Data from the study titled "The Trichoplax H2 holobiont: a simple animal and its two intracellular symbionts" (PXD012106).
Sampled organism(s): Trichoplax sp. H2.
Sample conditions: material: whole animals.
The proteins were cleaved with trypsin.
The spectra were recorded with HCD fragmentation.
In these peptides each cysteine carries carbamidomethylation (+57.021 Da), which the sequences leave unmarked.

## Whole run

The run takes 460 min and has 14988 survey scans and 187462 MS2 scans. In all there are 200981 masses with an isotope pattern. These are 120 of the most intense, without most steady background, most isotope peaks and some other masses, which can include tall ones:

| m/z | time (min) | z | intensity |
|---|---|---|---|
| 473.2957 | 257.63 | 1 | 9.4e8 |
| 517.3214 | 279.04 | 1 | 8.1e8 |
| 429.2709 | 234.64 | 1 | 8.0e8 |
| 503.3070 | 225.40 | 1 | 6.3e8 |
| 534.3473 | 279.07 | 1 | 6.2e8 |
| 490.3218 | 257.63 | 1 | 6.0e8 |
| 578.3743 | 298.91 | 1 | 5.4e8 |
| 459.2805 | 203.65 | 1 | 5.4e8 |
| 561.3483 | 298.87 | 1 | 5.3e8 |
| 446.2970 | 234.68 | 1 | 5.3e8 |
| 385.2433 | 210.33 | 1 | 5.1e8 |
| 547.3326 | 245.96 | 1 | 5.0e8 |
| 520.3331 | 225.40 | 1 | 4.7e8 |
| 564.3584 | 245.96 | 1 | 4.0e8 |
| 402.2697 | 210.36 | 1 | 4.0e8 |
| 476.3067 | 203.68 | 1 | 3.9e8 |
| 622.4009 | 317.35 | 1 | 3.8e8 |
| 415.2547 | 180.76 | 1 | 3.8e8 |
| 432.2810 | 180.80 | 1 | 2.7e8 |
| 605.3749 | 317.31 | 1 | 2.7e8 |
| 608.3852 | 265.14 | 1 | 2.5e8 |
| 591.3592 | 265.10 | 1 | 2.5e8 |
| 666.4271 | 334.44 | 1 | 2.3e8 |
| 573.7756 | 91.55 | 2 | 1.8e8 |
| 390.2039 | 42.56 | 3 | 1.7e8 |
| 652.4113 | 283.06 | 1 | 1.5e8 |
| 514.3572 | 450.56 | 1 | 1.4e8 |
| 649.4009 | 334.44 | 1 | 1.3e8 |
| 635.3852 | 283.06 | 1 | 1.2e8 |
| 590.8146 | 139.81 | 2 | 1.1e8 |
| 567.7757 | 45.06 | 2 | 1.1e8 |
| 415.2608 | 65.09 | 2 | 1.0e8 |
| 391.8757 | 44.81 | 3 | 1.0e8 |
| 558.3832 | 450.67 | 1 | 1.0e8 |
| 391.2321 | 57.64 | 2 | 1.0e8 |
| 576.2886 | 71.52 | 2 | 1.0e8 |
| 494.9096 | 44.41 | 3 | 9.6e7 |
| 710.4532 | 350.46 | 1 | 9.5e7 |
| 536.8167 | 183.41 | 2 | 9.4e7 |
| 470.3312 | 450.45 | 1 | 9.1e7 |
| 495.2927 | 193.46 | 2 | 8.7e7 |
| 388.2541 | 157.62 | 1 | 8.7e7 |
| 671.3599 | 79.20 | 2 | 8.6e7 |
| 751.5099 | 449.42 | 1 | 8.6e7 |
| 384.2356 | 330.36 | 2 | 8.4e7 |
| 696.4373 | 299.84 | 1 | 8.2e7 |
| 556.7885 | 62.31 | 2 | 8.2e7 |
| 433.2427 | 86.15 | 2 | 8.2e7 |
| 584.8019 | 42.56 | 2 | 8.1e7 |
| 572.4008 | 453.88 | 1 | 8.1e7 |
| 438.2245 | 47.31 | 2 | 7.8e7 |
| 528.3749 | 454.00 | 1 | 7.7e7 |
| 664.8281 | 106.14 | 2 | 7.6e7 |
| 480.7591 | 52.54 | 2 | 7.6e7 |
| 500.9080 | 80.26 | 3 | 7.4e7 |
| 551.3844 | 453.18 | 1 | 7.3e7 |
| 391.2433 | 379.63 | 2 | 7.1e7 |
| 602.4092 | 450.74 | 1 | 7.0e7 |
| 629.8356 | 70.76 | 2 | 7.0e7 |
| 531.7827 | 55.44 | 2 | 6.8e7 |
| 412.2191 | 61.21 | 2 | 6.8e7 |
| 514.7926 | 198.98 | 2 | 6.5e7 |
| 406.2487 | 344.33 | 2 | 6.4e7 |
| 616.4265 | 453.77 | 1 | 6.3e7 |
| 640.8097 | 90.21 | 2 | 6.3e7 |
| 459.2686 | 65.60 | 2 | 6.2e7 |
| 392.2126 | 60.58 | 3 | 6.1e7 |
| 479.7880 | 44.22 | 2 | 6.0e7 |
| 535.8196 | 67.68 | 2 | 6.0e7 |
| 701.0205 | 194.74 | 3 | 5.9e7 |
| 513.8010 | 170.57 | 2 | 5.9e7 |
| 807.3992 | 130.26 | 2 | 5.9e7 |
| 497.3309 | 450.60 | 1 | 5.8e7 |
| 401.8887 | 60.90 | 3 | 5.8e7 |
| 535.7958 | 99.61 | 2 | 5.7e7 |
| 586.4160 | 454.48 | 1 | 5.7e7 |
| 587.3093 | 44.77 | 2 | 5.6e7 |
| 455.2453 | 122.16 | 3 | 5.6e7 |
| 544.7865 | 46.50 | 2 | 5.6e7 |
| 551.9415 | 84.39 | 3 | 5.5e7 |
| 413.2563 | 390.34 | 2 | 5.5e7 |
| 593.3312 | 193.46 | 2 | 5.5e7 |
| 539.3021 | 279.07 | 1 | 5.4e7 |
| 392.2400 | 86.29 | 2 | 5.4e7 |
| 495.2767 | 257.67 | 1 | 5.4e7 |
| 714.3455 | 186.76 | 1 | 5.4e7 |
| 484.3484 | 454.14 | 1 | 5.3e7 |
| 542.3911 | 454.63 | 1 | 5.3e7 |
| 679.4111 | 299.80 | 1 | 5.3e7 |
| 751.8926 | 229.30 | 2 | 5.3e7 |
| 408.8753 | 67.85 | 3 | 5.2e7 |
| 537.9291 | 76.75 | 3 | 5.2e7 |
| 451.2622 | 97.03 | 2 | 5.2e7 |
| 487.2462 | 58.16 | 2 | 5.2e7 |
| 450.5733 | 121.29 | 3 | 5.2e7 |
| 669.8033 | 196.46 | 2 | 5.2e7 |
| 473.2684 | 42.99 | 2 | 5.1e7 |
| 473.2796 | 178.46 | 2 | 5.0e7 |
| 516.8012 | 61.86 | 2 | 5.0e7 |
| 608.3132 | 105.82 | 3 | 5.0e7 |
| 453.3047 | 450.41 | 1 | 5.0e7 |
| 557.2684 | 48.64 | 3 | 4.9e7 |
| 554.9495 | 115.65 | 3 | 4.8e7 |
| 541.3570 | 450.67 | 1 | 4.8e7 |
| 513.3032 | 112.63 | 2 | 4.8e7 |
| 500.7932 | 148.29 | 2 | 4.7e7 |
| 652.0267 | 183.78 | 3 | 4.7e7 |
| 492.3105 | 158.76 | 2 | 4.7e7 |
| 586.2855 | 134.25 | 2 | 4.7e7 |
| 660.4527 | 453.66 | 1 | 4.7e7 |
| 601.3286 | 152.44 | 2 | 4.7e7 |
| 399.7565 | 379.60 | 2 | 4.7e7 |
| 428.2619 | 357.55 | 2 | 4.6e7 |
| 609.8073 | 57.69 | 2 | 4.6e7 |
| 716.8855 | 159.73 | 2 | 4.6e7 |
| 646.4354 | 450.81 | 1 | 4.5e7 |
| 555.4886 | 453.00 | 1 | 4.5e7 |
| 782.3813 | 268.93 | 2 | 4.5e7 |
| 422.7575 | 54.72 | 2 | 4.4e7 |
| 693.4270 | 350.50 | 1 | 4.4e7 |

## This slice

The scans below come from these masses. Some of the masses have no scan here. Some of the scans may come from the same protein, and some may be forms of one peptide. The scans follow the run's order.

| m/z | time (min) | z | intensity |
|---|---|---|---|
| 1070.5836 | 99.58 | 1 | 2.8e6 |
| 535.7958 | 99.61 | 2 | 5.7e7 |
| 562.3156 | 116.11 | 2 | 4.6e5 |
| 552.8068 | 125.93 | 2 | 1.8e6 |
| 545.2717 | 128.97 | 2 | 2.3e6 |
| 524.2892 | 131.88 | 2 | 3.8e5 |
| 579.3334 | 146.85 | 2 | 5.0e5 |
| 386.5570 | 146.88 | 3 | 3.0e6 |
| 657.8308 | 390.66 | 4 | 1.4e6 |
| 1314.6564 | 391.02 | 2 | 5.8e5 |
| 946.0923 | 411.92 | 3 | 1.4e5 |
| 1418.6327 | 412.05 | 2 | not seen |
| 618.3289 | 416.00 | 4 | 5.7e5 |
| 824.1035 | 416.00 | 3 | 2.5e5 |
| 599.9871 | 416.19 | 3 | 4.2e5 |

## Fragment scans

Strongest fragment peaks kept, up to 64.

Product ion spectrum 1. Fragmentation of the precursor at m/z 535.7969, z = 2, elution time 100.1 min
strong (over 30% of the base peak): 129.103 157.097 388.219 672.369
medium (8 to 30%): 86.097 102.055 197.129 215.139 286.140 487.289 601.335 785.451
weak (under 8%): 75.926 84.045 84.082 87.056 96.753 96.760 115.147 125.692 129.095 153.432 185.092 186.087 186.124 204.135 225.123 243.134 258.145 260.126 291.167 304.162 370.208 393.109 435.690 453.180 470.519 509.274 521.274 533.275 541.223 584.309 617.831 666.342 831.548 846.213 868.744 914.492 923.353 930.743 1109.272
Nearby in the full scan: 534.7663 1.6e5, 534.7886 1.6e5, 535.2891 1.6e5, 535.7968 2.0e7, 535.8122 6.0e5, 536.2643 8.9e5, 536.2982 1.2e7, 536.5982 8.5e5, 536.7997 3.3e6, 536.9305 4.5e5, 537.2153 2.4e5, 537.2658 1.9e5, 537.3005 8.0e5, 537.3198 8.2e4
Fragment ions: {"204.14": "y2+ +GK", "291.17": "y3+ +S", "388.22": "y4+ +P", "487.29": "y5+ +V", "601.34": "y6+ +N", "672.37": "y7+ +A", "785.45": "y8+ +I", "914.49": "y9+ +E", "157.10": "b2+ +GV", "286.14": "b3+ +E", "584.31": "b6+ +IAN", "186.12": "y2-H2O+", "370.21": "y4-H2O+", "666.34": "b7-NH3+", "129.10": "a2+", "258.15": "a3+", "185.09": "internal-PS", "186.09": "internal-AN", "197.13": "internal-VP", "215.14": "internal-EI-CO", "225.12": "internal-EI-H2O", "243.13": "internal-EI", "84.05": "immonium E-H2O", "84.08": "immonium K-NH3", "86.10": "immonium L/I", "87.06": "immonium N", "102.06": "immonium E"}
Proposed sequence: GVEIANVPSGK, very strong
Source protein: Thioredoxin domain-containing protein (TRIADDRAFT_49888, B3RP43, Trichoplax adhaerens)

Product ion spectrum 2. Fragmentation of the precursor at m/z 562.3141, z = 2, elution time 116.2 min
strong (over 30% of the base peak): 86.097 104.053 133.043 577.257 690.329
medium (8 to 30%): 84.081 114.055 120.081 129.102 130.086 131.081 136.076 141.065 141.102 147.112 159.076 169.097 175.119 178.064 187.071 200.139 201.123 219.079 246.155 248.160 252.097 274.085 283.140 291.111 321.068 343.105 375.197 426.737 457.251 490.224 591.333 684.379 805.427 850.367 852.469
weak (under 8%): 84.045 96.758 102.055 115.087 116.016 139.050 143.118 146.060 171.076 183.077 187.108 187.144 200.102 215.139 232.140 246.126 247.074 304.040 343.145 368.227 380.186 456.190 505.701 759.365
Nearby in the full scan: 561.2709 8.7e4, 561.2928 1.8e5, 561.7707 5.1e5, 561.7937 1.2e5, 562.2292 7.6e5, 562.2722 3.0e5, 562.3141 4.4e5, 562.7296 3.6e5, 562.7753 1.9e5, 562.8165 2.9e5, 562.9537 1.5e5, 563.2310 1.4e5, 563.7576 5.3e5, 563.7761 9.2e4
Fragment ions: {"175.12": "y1+ +R", "457.25": "y4+ +PGQ", "684.38": "y6+ +NI", "852.47": "y8+ +PA", "426.74": "y8++", "159.08": "b2+ +SA", "141.07": "b2-H2O+", "131.08": "a2+", "283.14": "internal-PAN", "84.05": "immonium Q-NH3", "86.10": "immonium L/I"}
Proposed sequence: SAIPANIPGQR, very strong
Source protein: DH domain-containing protein (TRIADDRAFT_51303, B3RIF8, Trichoplax adhaerens)

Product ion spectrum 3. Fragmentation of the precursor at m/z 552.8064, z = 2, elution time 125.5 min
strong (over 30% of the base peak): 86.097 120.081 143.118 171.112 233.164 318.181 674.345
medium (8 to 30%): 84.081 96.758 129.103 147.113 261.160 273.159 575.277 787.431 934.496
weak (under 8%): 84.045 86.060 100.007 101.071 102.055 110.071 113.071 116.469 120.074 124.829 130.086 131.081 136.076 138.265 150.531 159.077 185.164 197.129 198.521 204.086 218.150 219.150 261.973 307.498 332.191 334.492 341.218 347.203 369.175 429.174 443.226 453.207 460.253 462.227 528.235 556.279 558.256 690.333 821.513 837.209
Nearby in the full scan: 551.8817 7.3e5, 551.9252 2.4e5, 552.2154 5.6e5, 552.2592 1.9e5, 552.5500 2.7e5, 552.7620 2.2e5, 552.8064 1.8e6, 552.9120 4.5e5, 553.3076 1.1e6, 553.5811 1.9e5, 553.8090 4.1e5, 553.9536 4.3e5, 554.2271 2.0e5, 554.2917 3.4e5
Fragment ions: {"147.11": "y1+ +K", "218.15": "y2+ +A", "332.19": "y3+ +N", "460.25": "y4+ +Q", "575.28": "y5+ +D", "674.35": "y6+ +V", "787.43": "y7+ +I", "934.50": "y8+ +F", "171.11": "b2+ +AV", "318.18": "b3+ +F", "129.10": "y1-H2O+", "130.09": "y1-NH3+", "443.23": "y4-NH3+", "558.26": "y5-NH3+", "143.12": "a2+", "233.16": "internal-FI-CO", "261.16": "internal-FI", "429.17": "internal-DQNA", "84.05": "immonium Q-NH3", "84.08": "immonium K-NH3", "86.10": "immonium L/I", "101.07": "immonium Q", "120.08": "immonium F"}
Proposed sequence: AVFIVDQNAK, very strong
Source protein: Thioredoxin domain-containing protein (TRIADDRAFT_49888, B3RP43, Trichoplax adhaerens)

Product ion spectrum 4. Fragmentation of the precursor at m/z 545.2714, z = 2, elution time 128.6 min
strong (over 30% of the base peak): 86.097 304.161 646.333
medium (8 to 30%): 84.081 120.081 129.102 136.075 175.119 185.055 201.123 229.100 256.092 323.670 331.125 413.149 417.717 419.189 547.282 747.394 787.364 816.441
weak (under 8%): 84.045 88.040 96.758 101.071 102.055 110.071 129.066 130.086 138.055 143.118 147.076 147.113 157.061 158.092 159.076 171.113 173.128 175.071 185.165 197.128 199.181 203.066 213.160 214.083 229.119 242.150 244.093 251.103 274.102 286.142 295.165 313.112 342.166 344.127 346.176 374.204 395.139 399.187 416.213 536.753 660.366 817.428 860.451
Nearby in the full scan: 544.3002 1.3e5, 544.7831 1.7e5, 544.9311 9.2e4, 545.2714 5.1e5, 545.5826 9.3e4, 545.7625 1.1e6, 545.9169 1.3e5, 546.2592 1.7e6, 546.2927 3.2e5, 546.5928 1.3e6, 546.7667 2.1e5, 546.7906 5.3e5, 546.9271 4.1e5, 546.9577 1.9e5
Fragment ions: {"175.12": "y1+ +R", "646.33": "y5+", "323.67": "y5++", "816.44": "y7+ +GL", "203.07": "b2+ +DS", "274.10": "b3+ +A", "331.13": "b4+ +G", "158.09": "y1-NH3+", "185.06": "b2-H2O+", "256.09": "b3-H2O+", "313.11": "b4-H2O+", "88.04": "a1+", "175.07": "a2+", "536.75": "precursor-NH3++", "101.07": "internal-AG-CO", "129.07": "internal-AG", "143.12": "internal-GL-CO", "159.08": "internal-SA", "171.11": "internal-GL", "242.15": "internal-AGL", "86.10": "immonium L/I"}
Proposed sequence: DSAGLPLTCR, very strong
Source protein: Thioredoxin domain-containing protein (TRIADDRAFT_49888, B3RP43, Trichoplax adhaerens)

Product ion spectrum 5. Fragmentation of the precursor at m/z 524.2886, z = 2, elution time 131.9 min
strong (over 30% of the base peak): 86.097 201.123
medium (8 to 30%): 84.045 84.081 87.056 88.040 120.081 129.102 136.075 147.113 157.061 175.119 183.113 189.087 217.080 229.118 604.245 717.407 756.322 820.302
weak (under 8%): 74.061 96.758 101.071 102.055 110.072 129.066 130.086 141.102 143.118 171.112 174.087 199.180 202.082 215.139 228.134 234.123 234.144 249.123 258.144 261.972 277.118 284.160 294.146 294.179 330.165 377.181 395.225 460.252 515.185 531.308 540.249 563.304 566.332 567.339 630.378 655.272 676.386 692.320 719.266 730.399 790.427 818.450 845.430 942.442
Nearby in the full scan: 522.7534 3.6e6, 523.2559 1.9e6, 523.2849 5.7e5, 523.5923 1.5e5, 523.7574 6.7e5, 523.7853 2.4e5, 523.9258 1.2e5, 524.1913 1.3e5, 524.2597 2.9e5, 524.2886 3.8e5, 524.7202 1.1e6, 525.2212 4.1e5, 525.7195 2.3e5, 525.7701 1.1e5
Fragment ions: {"147.11": "y1+ +K", "234.14": "y2+ +S", "563.30": "y5+ +DTI", "676.39": "y6+ +L", "790.43": "y7+ +N", "258.14": "b3+ +SGI", "129.10": "y1-H2O+", "130.09": "y1-NH3+", "330.17": "internal-LDT", "74.06": "immonium T", "84.08": "immonium K-NH3", "86.10": "immonium L/I", "87.06": "immonium N", "88.04": "immonium D"}
Proposed sequence: SGINLDTISK, very strong
Source protein: DH domain-containing protein (TRIADDRAFT_51303, B3RIF8, Trichoplax adhaerens)

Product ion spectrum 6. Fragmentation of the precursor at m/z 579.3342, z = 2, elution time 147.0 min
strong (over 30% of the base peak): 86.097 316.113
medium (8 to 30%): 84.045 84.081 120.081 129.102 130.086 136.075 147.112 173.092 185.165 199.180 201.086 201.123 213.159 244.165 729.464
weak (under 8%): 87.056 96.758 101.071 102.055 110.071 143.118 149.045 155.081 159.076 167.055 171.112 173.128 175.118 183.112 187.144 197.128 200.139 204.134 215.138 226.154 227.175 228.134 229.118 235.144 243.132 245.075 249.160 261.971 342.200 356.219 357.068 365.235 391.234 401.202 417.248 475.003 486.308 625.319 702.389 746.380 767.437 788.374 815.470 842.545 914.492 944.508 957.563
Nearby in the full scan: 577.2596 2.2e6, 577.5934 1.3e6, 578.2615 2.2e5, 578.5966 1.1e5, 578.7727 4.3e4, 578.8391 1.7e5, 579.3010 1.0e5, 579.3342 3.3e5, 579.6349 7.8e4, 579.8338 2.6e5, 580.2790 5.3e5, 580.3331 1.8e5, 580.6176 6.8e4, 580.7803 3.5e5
Fragment ions: {"147.11": "y1+ +K", "244.17": "y2+ +P", "391.23": "y3+ +F", "729.46": "y6+ +PKL", "365.24": "y6++", "842.55": "y7+ +I", "957.56": "y8+ +D", "201.09": "b2+ +AE", "316.11": "b3+ +D", "767.44": "b7+", "914.49": "b8+ +F", "129.10": "y1-H2O+", "130.09": "y1-NH3+", "226.15": "y2-H2O+", "486.31": "y4-H2O+", "173.09": "a2+", "201.12": "internal-DI-CO", "229.12": "internal-DI", "245.08": "internal-ED", "84.05": "immonium E-H2O", "84.08": "immonium K-NH3", "86.10": "immonium L/I", "102.06": "immonium E", "120.08": "immonium F"}
Proposed sequence: AEDIPKLFPK, very strong
Source protein: Thioredoxin domain-containing protein (TRIADDRAFT_49888, B3RP43, Trichoplax adhaerens)

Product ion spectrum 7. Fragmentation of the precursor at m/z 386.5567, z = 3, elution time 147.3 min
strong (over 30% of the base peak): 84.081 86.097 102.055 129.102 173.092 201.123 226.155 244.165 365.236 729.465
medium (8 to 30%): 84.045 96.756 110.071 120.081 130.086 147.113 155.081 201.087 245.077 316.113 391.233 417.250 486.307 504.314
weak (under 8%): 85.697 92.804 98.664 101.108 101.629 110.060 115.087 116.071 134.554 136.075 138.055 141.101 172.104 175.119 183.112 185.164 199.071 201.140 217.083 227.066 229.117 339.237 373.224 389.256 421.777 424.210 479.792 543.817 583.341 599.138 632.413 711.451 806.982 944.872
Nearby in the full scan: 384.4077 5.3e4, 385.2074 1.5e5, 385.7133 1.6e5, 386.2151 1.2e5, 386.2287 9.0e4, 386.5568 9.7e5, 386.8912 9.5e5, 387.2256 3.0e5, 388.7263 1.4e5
Same neutral mass as scan 6, in a different charge state and at about the same time. Shared peaks include scan 6's b2+, b3+, y1+, y2+, y3+, y6+ and y6++.
Fragment ions: {"147.11": "y1+ +K", "244.17": "y2+ +P", "391.23": "y3+ +F", "504.31": "y4+ +L", "632.41": "y5+ +K", "729.47": "y6+ +P", "365.24": "y6++", "421.78": "y7++ +I", "543.82": "y9++ +ED", "201.09": "b2+ +AE", "316.11": "b3+ +D", "129.10": "y1-H2O+", "130.09": "y1-NH3+", "226.16": "y2-H2O+", "373.22": "y3-H2O+", "486.31": "y4-H2O+", "173.09": "a2+", "201.12": "internal-DI-CO", "217.08": "internal-ED-CO", "227.07": "internal-ED-H2O", "229.12": "internal-DI", "245.08": "internal-ED", "339.24": "internal-IPK", "389.26": "internal-KLF", "84.05": "immonium E-H2O", "84.08": "immonium K-NH3", "86.10": "immonium L/I", "101.11": "immonium K", "102.06": "immonium E", "120.08": "immonium F"}
Proposed sequence: AEDIPKLFPK, very strong
Source protein: Thioredoxin domain-containing protein (TRIADDRAFT_49888, B3RP43, Trichoplax adhaerens)

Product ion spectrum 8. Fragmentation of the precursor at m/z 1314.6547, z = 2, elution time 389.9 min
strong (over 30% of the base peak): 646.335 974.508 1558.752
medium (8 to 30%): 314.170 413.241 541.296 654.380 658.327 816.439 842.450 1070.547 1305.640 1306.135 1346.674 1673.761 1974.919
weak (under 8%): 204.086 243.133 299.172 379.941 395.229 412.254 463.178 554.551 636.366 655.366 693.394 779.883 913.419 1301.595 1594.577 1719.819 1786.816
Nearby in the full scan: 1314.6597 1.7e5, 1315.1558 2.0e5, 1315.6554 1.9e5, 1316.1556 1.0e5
Fragment ions: {"646.34": "y5+", "816.44": "y7+ +GL", "974.51": "y9+ +SA", "1346.67": "y12+ +EKD", "1558.75": "y14+ +PD", "779.88": "y14++", "1673.76": "y15+ +D", "1974.92": "y18+ +GML", "243.13": "b2+ +EL", "314.17": "b3+ +A", "413.24": "b4+ +V", "541.30": "b5+ +Q", "654.38": "b6+ +L", "842.45": "b8+ +GM", "1070.55": "b10+ +LD", "395.23": "b4-H2O+", "636.37": "b6-H2O+", "693.39": "b7-H2O+", "1305.64": "precursor-H2O++", "1306.14": "precursor-NH3++", "299.17": "internal-AVQ", "412.25": "internal-LAVQ"}
Proposed sequence: ELAVQLGMLDPDEKDSAGLPLTCR, very strong
Source protein: Thioredoxin domain-containing protein (TRIADDRAFT_49888, B3RP43, Trichoplax adhaerens)

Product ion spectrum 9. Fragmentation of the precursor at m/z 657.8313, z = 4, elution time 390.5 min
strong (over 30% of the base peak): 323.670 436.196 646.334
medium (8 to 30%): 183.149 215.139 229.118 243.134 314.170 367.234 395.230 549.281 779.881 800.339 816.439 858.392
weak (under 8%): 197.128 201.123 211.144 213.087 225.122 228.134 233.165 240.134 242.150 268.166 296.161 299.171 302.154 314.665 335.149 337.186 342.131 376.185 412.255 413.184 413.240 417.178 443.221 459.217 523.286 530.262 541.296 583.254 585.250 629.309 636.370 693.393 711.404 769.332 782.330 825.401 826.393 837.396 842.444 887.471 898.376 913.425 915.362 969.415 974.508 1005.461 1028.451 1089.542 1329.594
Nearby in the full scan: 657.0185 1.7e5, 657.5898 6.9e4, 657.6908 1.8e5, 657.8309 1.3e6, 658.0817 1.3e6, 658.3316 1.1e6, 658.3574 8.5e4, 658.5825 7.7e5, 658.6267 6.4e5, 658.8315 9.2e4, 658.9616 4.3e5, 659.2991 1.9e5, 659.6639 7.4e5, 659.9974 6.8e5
Same neutral mass as scan 8, in a different charge state. Recurring here: that scan's b3+, b4+, b5+, b8+, y5+, y7+, y9+ and y14++.
Fragment ions: {"335.15": "y2+ +CR", "436.20": "y3+ +T", "549.28": "y4+ +L", "646.33": "y5+ +P", "323.67": "y5++", "816.44": "y7+ +GL", "887.47": "y8+ +A", "974.51": "y9+ +S", "1089.54": "y10+ +D", "779.88": "y14++", "837.40": "y15++ +D", "243.13": "b2+ +EL", "314.17": "b3+ +A", "413.24": "b4+ +V", "541.30": "b5+ +Q", "711.40": "b7+ +LG", "842.44": "b8+ +M", "629.31": "y5-NH3+", "314.67": "y5-H2O++", "225.12": "b2-H2O+", "296.16": "b3-H2O+", "395.23": "b4-H2O+", "523.29": "b5-H2O+", "636.37": "b6-H2O+", "693.39": "b7-H2O+", "215.14": "a2+", "183.15": "internal-LP-CO", "201.12": "internal-LD-CO", "211.14": "internal-LP", "213.09": "internal-DP", "228.13": "internal-VQ", "229.12": "internal-LD", "242.15": "internal-QL", "268.17": "internal-GLP", "299.17": "internal-AVQ", "302.15": "internal-LGM", "342.13": "internal-PDE", "412.26": "internal-LAVQ", "417.18": "internal-GMLD", "585.25": "internal-PDEKD"}
Proposed sequence: ELAVQLGMLDPDEKDSAGLPLTCR, very strong
Source protein: Thioredoxin domain-containing protein (TRIADDRAFT_49888, B3RP43, Trichoplax adhaerens)
Probably mixed in: LRQDETDFAEWFCEK [z=3] - y4+ 583.25, y5+ 769.33, b7+ 858.39, y6+ 898.38, y7+ 969.42, b8+ 1005.46

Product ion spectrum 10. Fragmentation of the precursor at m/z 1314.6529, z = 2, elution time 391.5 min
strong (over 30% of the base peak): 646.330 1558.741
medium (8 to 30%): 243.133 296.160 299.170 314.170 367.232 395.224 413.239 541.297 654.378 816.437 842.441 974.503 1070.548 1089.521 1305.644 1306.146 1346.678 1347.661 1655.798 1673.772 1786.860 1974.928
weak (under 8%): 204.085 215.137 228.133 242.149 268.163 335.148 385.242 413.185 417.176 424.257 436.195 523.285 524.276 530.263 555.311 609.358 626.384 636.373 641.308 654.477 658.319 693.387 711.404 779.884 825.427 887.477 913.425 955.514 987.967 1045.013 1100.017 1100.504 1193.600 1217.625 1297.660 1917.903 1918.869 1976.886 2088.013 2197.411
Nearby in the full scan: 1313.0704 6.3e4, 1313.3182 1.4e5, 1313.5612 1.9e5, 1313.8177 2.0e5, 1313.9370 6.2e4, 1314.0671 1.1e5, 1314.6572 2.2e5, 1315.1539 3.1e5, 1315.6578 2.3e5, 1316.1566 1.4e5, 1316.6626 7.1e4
Same precursor as scan 8, but 2 min later. Shared peaks include that scan's y5+, y7+, y9+, y12+, y14+, y14++, y15+ and y18+.
Fragment ions: {"335.15": "y2+ +CR", "436.20": "y3+ +T", "646.33": "y5+ +PL", "816.44": "y7+ +GL", "887.48": "y8+ +A", "974.50": "y9+ +S", "1089.52": "y10+ +D", "1217.63": "y11+ +K", "1346.68": "y12+ +E", "1558.74": "y14+ +PD", "779.88": "y14++", "1673.77": "y15+ +D", "1786.86": "y16+ +L", "1917.90": "y17+ +M", "1974.93": "y18+ +G", "987.97": "y18++", "2088.01": "y19+ +L", "1193.60": "y22++ +AVQ", "243.13": "b2+ +EL", "314.17": "b3+ +A", "413.24": "b4+ +V", "541.30": "b5+ +Q", "654.38": "b6+ +L", "711.40": "b7+ +G", "842.44": "b8+ +M", "955.51": "b9+ +L", "1070.55": "b10+ +D", "1100.02": "y20-NH3++", "296.16": "b3-H2O+", "395.22": "b4-H2O+", "523.29": "b5-H2O+", "524.28": "b5-NH3+", "636.37": "b6-H2O+", "693.39": "b7-H2O+", "825.43": "b8-NH3+", "215.14": "a2+", "385.24": "a4+", "626.38": "a6+", "1305.64": "precursor-H2O++", "1306.15": "precursor-NH3++", "228.13": "internal-VQ", "242.15": "internal-QL", "268.16": "internal-GLP", "299.17": "internal-AVQ", "417.18": "internal-GMLD"}
Proposed sequence: ELAVQLGMLDPDEKDSAGLPLTCR, very strong
Source protein: Thioredoxin domain-containing protein (TRIADDRAFT_49888, B3RP43, Trichoplax adhaerens)

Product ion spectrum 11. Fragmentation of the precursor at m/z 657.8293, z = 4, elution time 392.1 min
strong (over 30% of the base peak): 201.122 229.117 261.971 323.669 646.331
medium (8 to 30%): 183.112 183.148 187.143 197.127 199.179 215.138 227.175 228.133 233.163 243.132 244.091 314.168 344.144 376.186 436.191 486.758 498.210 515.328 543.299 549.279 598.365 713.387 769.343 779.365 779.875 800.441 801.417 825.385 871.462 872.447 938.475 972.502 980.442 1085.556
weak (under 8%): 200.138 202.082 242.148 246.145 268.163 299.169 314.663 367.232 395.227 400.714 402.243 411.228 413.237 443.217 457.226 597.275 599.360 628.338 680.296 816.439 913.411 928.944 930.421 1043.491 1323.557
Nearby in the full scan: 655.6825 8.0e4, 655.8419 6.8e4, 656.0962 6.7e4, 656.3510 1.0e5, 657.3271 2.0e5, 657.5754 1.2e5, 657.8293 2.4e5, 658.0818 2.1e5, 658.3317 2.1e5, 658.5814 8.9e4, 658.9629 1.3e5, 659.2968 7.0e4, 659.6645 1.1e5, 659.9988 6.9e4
Same neutral mass as scan 10, at another charge. Shared peaks include that scan's b2+, b3+, b4+, y3+, y5+, y7+ and y14++.
Fragment ions: {"436.19": "y3+ +TCR", "549.28": "y4+ +L", "646.33": "y5+ +P", "323.67": "y5++", "816.44": "y7+ +GL", "779.88": "y14++", "243.13": "b2+ +EL", "314.17": "b3+ +A", "413.24": "b4+ +V", "314.66": "y5-H2O++", "395.23": "b4-H2O+", "215.14": "a2+", "242.15": "internal-AGL", "268.16": "internal-GLP", "299.17": "internal-AVQ"}
Proposed sequence: ELAVQLGMLDPDEKDSAGLPLTCR, strong
Source protein: Thioredoxin domain-containing protein (TRIADDRAFT_49888, B3RP43, Trichoplax adhaerens)

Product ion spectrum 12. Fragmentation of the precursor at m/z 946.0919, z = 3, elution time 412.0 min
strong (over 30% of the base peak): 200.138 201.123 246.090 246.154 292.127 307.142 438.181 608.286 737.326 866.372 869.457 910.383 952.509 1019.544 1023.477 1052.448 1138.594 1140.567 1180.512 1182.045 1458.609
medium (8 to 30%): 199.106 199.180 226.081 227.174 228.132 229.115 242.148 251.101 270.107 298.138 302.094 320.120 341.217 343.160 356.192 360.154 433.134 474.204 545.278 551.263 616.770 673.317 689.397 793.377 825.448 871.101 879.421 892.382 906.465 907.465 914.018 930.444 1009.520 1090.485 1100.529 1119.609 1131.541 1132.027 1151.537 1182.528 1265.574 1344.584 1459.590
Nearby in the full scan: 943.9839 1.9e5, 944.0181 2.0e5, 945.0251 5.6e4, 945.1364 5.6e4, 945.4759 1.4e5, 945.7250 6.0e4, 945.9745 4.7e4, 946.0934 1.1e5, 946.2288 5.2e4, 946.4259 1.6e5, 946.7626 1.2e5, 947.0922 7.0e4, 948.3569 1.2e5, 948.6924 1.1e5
Fragment ions: {"307.14": "y2+ +CK", "438.18": "y3+ +M", "551.26": "y4+ +L", "608.29": "y5+ +G", "737.33": "y6+ +E", "866.37": "y7+ +E", "1052.45": "y8+ +W", "1180.51": "y9+ +Q", "1458.61": "y11+ +DY", "320.12": "b3+ +FGD", "910.38": "b8+", "1023.48": "b9+ +L", "1151.54": "b10+ +Q", "1265.57": "b11+ +N", "892.38": "b8-H2O+", "292.13": "a3+", "199.18": "internal-LL-CO", "200.14": "internal-NI-CO", "201.12": "internal-ID-CO", "227.17": "internal-LL", "228.13": "internal-NI", "229.12": "internal-ID", "242.15": "internal-QL", "302.09": "internal-DGE", "343.16": "internal-NID", "356.19": "internal-LQN"}
Proposed sequence: FGDGEYQLLQNIDYQWEEGLMCK, very strong
Source protein: Uncharacterized protein (TRIADDRAFT_62559, B3SE59, Trichoplax adhaerens)

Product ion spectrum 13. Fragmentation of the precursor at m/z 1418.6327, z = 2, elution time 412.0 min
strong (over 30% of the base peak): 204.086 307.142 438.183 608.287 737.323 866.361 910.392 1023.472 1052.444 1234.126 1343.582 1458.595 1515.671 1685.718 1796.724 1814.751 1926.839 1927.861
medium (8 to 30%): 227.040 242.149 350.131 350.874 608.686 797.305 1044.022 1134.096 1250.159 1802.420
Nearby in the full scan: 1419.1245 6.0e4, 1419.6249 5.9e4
Same neutral mass as scan 12, at another charge and at about the same time. Recurring here: scan 12's b9+, y2+, y3+, y5+, y6+, y7+, y8+ and y11+.
Fragment ions: {"307.14": "y2+ +CK", "438.18": "y3+ +M", "608.29": "y5+ +GL", "737.32": "y6+ +E", "866.36": "y7+ +E", "1052.44": "y8+ +W", "1343.58": "y10+ +YQ", "1458.60": "y11+ +D", "1685.72": "y13+ +NI", "1926.84": "y15+ +LQ", "797.31": "b7+", "910.39": "b8+ +L", "1023.47": "b9+ +L", "1796.72": "y14-NH3+", "242.15": "internal-QL", "350.13": "internal-GEY"}
Proposed sequence: FGDGEYQLLQNIDYQWEEGLMCK, very strong
Source protein: Uncharacterized protein (TRIADDRAFT_62559, B3SE59, Trichoplax adhaerens)

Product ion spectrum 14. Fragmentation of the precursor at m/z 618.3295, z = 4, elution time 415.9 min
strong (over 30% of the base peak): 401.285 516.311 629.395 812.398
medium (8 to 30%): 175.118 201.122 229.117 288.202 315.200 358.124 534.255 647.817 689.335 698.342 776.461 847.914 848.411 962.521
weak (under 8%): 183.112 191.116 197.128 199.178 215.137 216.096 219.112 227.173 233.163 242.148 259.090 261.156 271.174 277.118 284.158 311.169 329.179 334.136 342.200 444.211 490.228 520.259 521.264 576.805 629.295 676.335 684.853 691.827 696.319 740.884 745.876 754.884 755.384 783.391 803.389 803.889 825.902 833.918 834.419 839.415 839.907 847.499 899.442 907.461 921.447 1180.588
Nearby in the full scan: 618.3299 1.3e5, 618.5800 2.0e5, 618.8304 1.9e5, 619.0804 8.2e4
Fragment ions: {"175.12": "y1+ +R", "288.20": "y2+ +I", "401.29": "y3+ +L", "516.31": "y4+ +D", "629.40": "y5+ +L", "315.20": "y5++", "776.46": "y6+ +F", "847.50": "y7+ +A", "962.52": "y8+ +D", "242.15": "b3+ +AGL", "329.18": "b4+ +S", "534.26": "b10++", "1180.59": "b11+ +I", "647.82": "b12++ +N", "698.34": "b13++ +T", "754.88": "b14++ +L", "812.40": "b15++ +D", "847.91": "b16++ +A", "921.45": "b17++ +F", "271.17": "y2-NH3+", "311.17": "b4-H2O+", "783.39": "b8-H2O+", "689.34": "b13-H2O++", "745.88": "b14-H2O++", "803.39": "b15-H2O++", "803.89": "b15-NH3++", "183.11": "internal-LS-H2O", "191.12": "internal-AF-CO", "197.13": "internal-TL-H2O", "199.18": "internal-LI-CO", "201.12": "internal-LS", "215.14": "internal-TL", "216.10": "internal-NT", "219.11": "internal-AF", "227.17": "internal-LI", "229.12": "internal-LD", "233.16": "internal-FL-CO", "261.16": "internal-FL", "334.14": "internal-DAF", "342.20": "internal-LDL", "848.41": "b16++ iso1"}
Proposed sequence: AGLSSEKQEHINTLDAFLDLIR, very strong
Source protein: Amino acid transporter (TRIADDRAFT_50710, B3S4X3, Trichoplax adhaerens)

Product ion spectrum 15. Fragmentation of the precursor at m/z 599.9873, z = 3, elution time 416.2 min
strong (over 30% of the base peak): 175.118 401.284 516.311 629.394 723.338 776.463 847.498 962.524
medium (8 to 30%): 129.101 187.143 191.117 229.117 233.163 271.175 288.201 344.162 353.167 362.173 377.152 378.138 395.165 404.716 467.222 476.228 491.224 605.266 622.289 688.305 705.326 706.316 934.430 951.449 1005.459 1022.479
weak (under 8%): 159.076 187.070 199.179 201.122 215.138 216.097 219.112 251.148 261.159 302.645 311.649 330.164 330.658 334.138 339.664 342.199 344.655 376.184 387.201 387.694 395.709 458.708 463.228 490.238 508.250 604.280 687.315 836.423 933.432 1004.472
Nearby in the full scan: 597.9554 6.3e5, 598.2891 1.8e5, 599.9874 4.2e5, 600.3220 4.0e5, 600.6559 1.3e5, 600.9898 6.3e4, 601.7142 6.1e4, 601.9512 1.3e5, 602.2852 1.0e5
Against scan 14, this peptide measures about 672.35 Da lighter. Recurring here: that scan's y1+, y2+, y3+, y4+, y5+, y6+, y7+ and y8+. Shifted by that mass, divided by the ion's charge: scan 14's b11+ to 508.25 (b4+ here), b12++ to 311.65 (b5++ here), b13++ to 362.17 (b6++ here), b15++ to 476.23 (b8++ here).
Fragment ions: {"175.12": "y1+ +R", "288.20": "y2+ +I", "401.28": "y3+ +L", "516.31": "y4+ +D", "629.39": "y5+ +L", "776.46": "y6+ +F", "847.50": "y7+ +A", "962.52": "y8+ +D", "395.17": "b3+ +QEH", "508.25": "b4+ +I", "622.29": "b5+ +N", "311.65": "b5++", "723.34": "b6+ +T", "362.17": "b6++", "836.42": "b7+ +L", "951.45": "b8+ +D", "476.23": "b8++", "1022.48": "b9+ +A", "271.18": "y2-NH3+", "377.15": "b3-H2O+", "378.14": "b3-NH3+", "490.24": "b4-H2O+", "491.22": "b4-NH3+", "604.28": "b5-H2O+", "605.27": "b5-NH3+", "302.65": "b5-H2O++", "705.33": "b6-H2O+", "706.32": "b6-NH3+", "353.17": "b6-H2O++", "933.43": "b8-H2O+", "467.22": "b8-H2O++", "1004.47": "b9-H2O+", "1005.46": "b9-NH3+", "159.08": "internal-DA-CO", "187.07": "internal-DA", "187.14": "internal-TL-CO", "191.12": "internal-AF-CO", "201.12": "internal-LD-CO", "215.14": "internal-TL", "216.10": "internal-NT", "219.11": "internal-AF", "229.12": "internal-LD", "233.16": "internal-FL-CO", "251.15": "internal-HI", "261.16": "internal-FL", "330.16": "internal-TLD", "334.14": "internal-DAF", "342.20": "internal-LDL", "376.18": "internal-FLD"}
Proposed sequence: QEHINTLDAFLDLIR, very strong
Source protein: Amino acid transporter (TRIADDRAFT_50710, B3S4X3, Trichoplax adhaerens)

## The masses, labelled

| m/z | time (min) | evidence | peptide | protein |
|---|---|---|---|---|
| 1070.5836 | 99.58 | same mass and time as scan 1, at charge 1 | GVEIANVPSGK | Thioredoxin domain-containing protein (B3RP43) |
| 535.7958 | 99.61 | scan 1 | GVEIANVPSGK | Thioredoxin domain-containing protein (B3RP43) |
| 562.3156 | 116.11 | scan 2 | SAIPANIPGQR | DH domain-containing protein (B3RIF8) |
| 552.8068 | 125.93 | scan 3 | AVFIVDQNAK | Thioredoxin domain-containing protein (B3RP43) |
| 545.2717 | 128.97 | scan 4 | DSAGLPLTCR | Thioredoxin domain-containing protein (B3RP43) |
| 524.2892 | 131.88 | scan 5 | SGINLDTISK | DH domain-containing protein (B3RIF8) |
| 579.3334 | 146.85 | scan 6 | AEDIPKLFPK | Thioredoxin domain-containing protein (B3RP43) |
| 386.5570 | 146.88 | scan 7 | AEDIPKLFPK | Thioredoxin domain-containing protein (B3RP43) |
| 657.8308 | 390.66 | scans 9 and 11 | ELAVQLGMLDPDEKDSAGLPLTCR | Thioredoxin domain-containing protein (B3RP43) |
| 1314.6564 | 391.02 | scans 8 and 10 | ELAVQLGMLDPDEKDSAGLPLTCR | Thioredoxin domain-containing protein (B3RP43) |
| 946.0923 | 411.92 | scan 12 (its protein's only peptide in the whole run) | FGDGEYQLLQNIDYQWEEGLMCK | Uncharacterized protein (B3SE59) (rests on one peptide) |
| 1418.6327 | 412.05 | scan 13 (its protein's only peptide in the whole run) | FGDGEYQLLQNIDYQWEEGLMCK | Uncharacterized protein (B3SE59) (rests on one peptide) |
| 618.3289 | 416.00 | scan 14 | AGLSSEKQEHINTLDAFLDLIR | Amino acid transporter (B3S4X3) |
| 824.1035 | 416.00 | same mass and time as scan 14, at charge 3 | AGLSSEKQEHINTLDAFLDLIR | Amino acid transporter (B3S4X3) |
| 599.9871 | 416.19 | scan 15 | QEHINTLDAFLDLIR | Amino acid transporter (B3S4X3) |

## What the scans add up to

- Scans 1, 3, 4, 6, 7, 8, 9, 10 and 11: 5 peptides of Thioredoxin domain-containing protein (TRIADDRAFT_49888, B3RP43, Trichoplax adhaerens). These scans cover residues 104-137 and 190-210 of its 219 residues.
- Scans 2 and 5: 2 peptides of DH domain-containing protein (TRIADDRAFT_51303, B3RIF8, Trichoplax adhaerens). These scans cover residues 276-285 and 825-835 of its 1042 residues.
- Scans 14 and 15: 2 peptides of Amino acid transporter (TRIADDRAFT_50710, B3S4X3, Trichoplax adhaerens). These scans cover residues 138-159 of its 522 residues.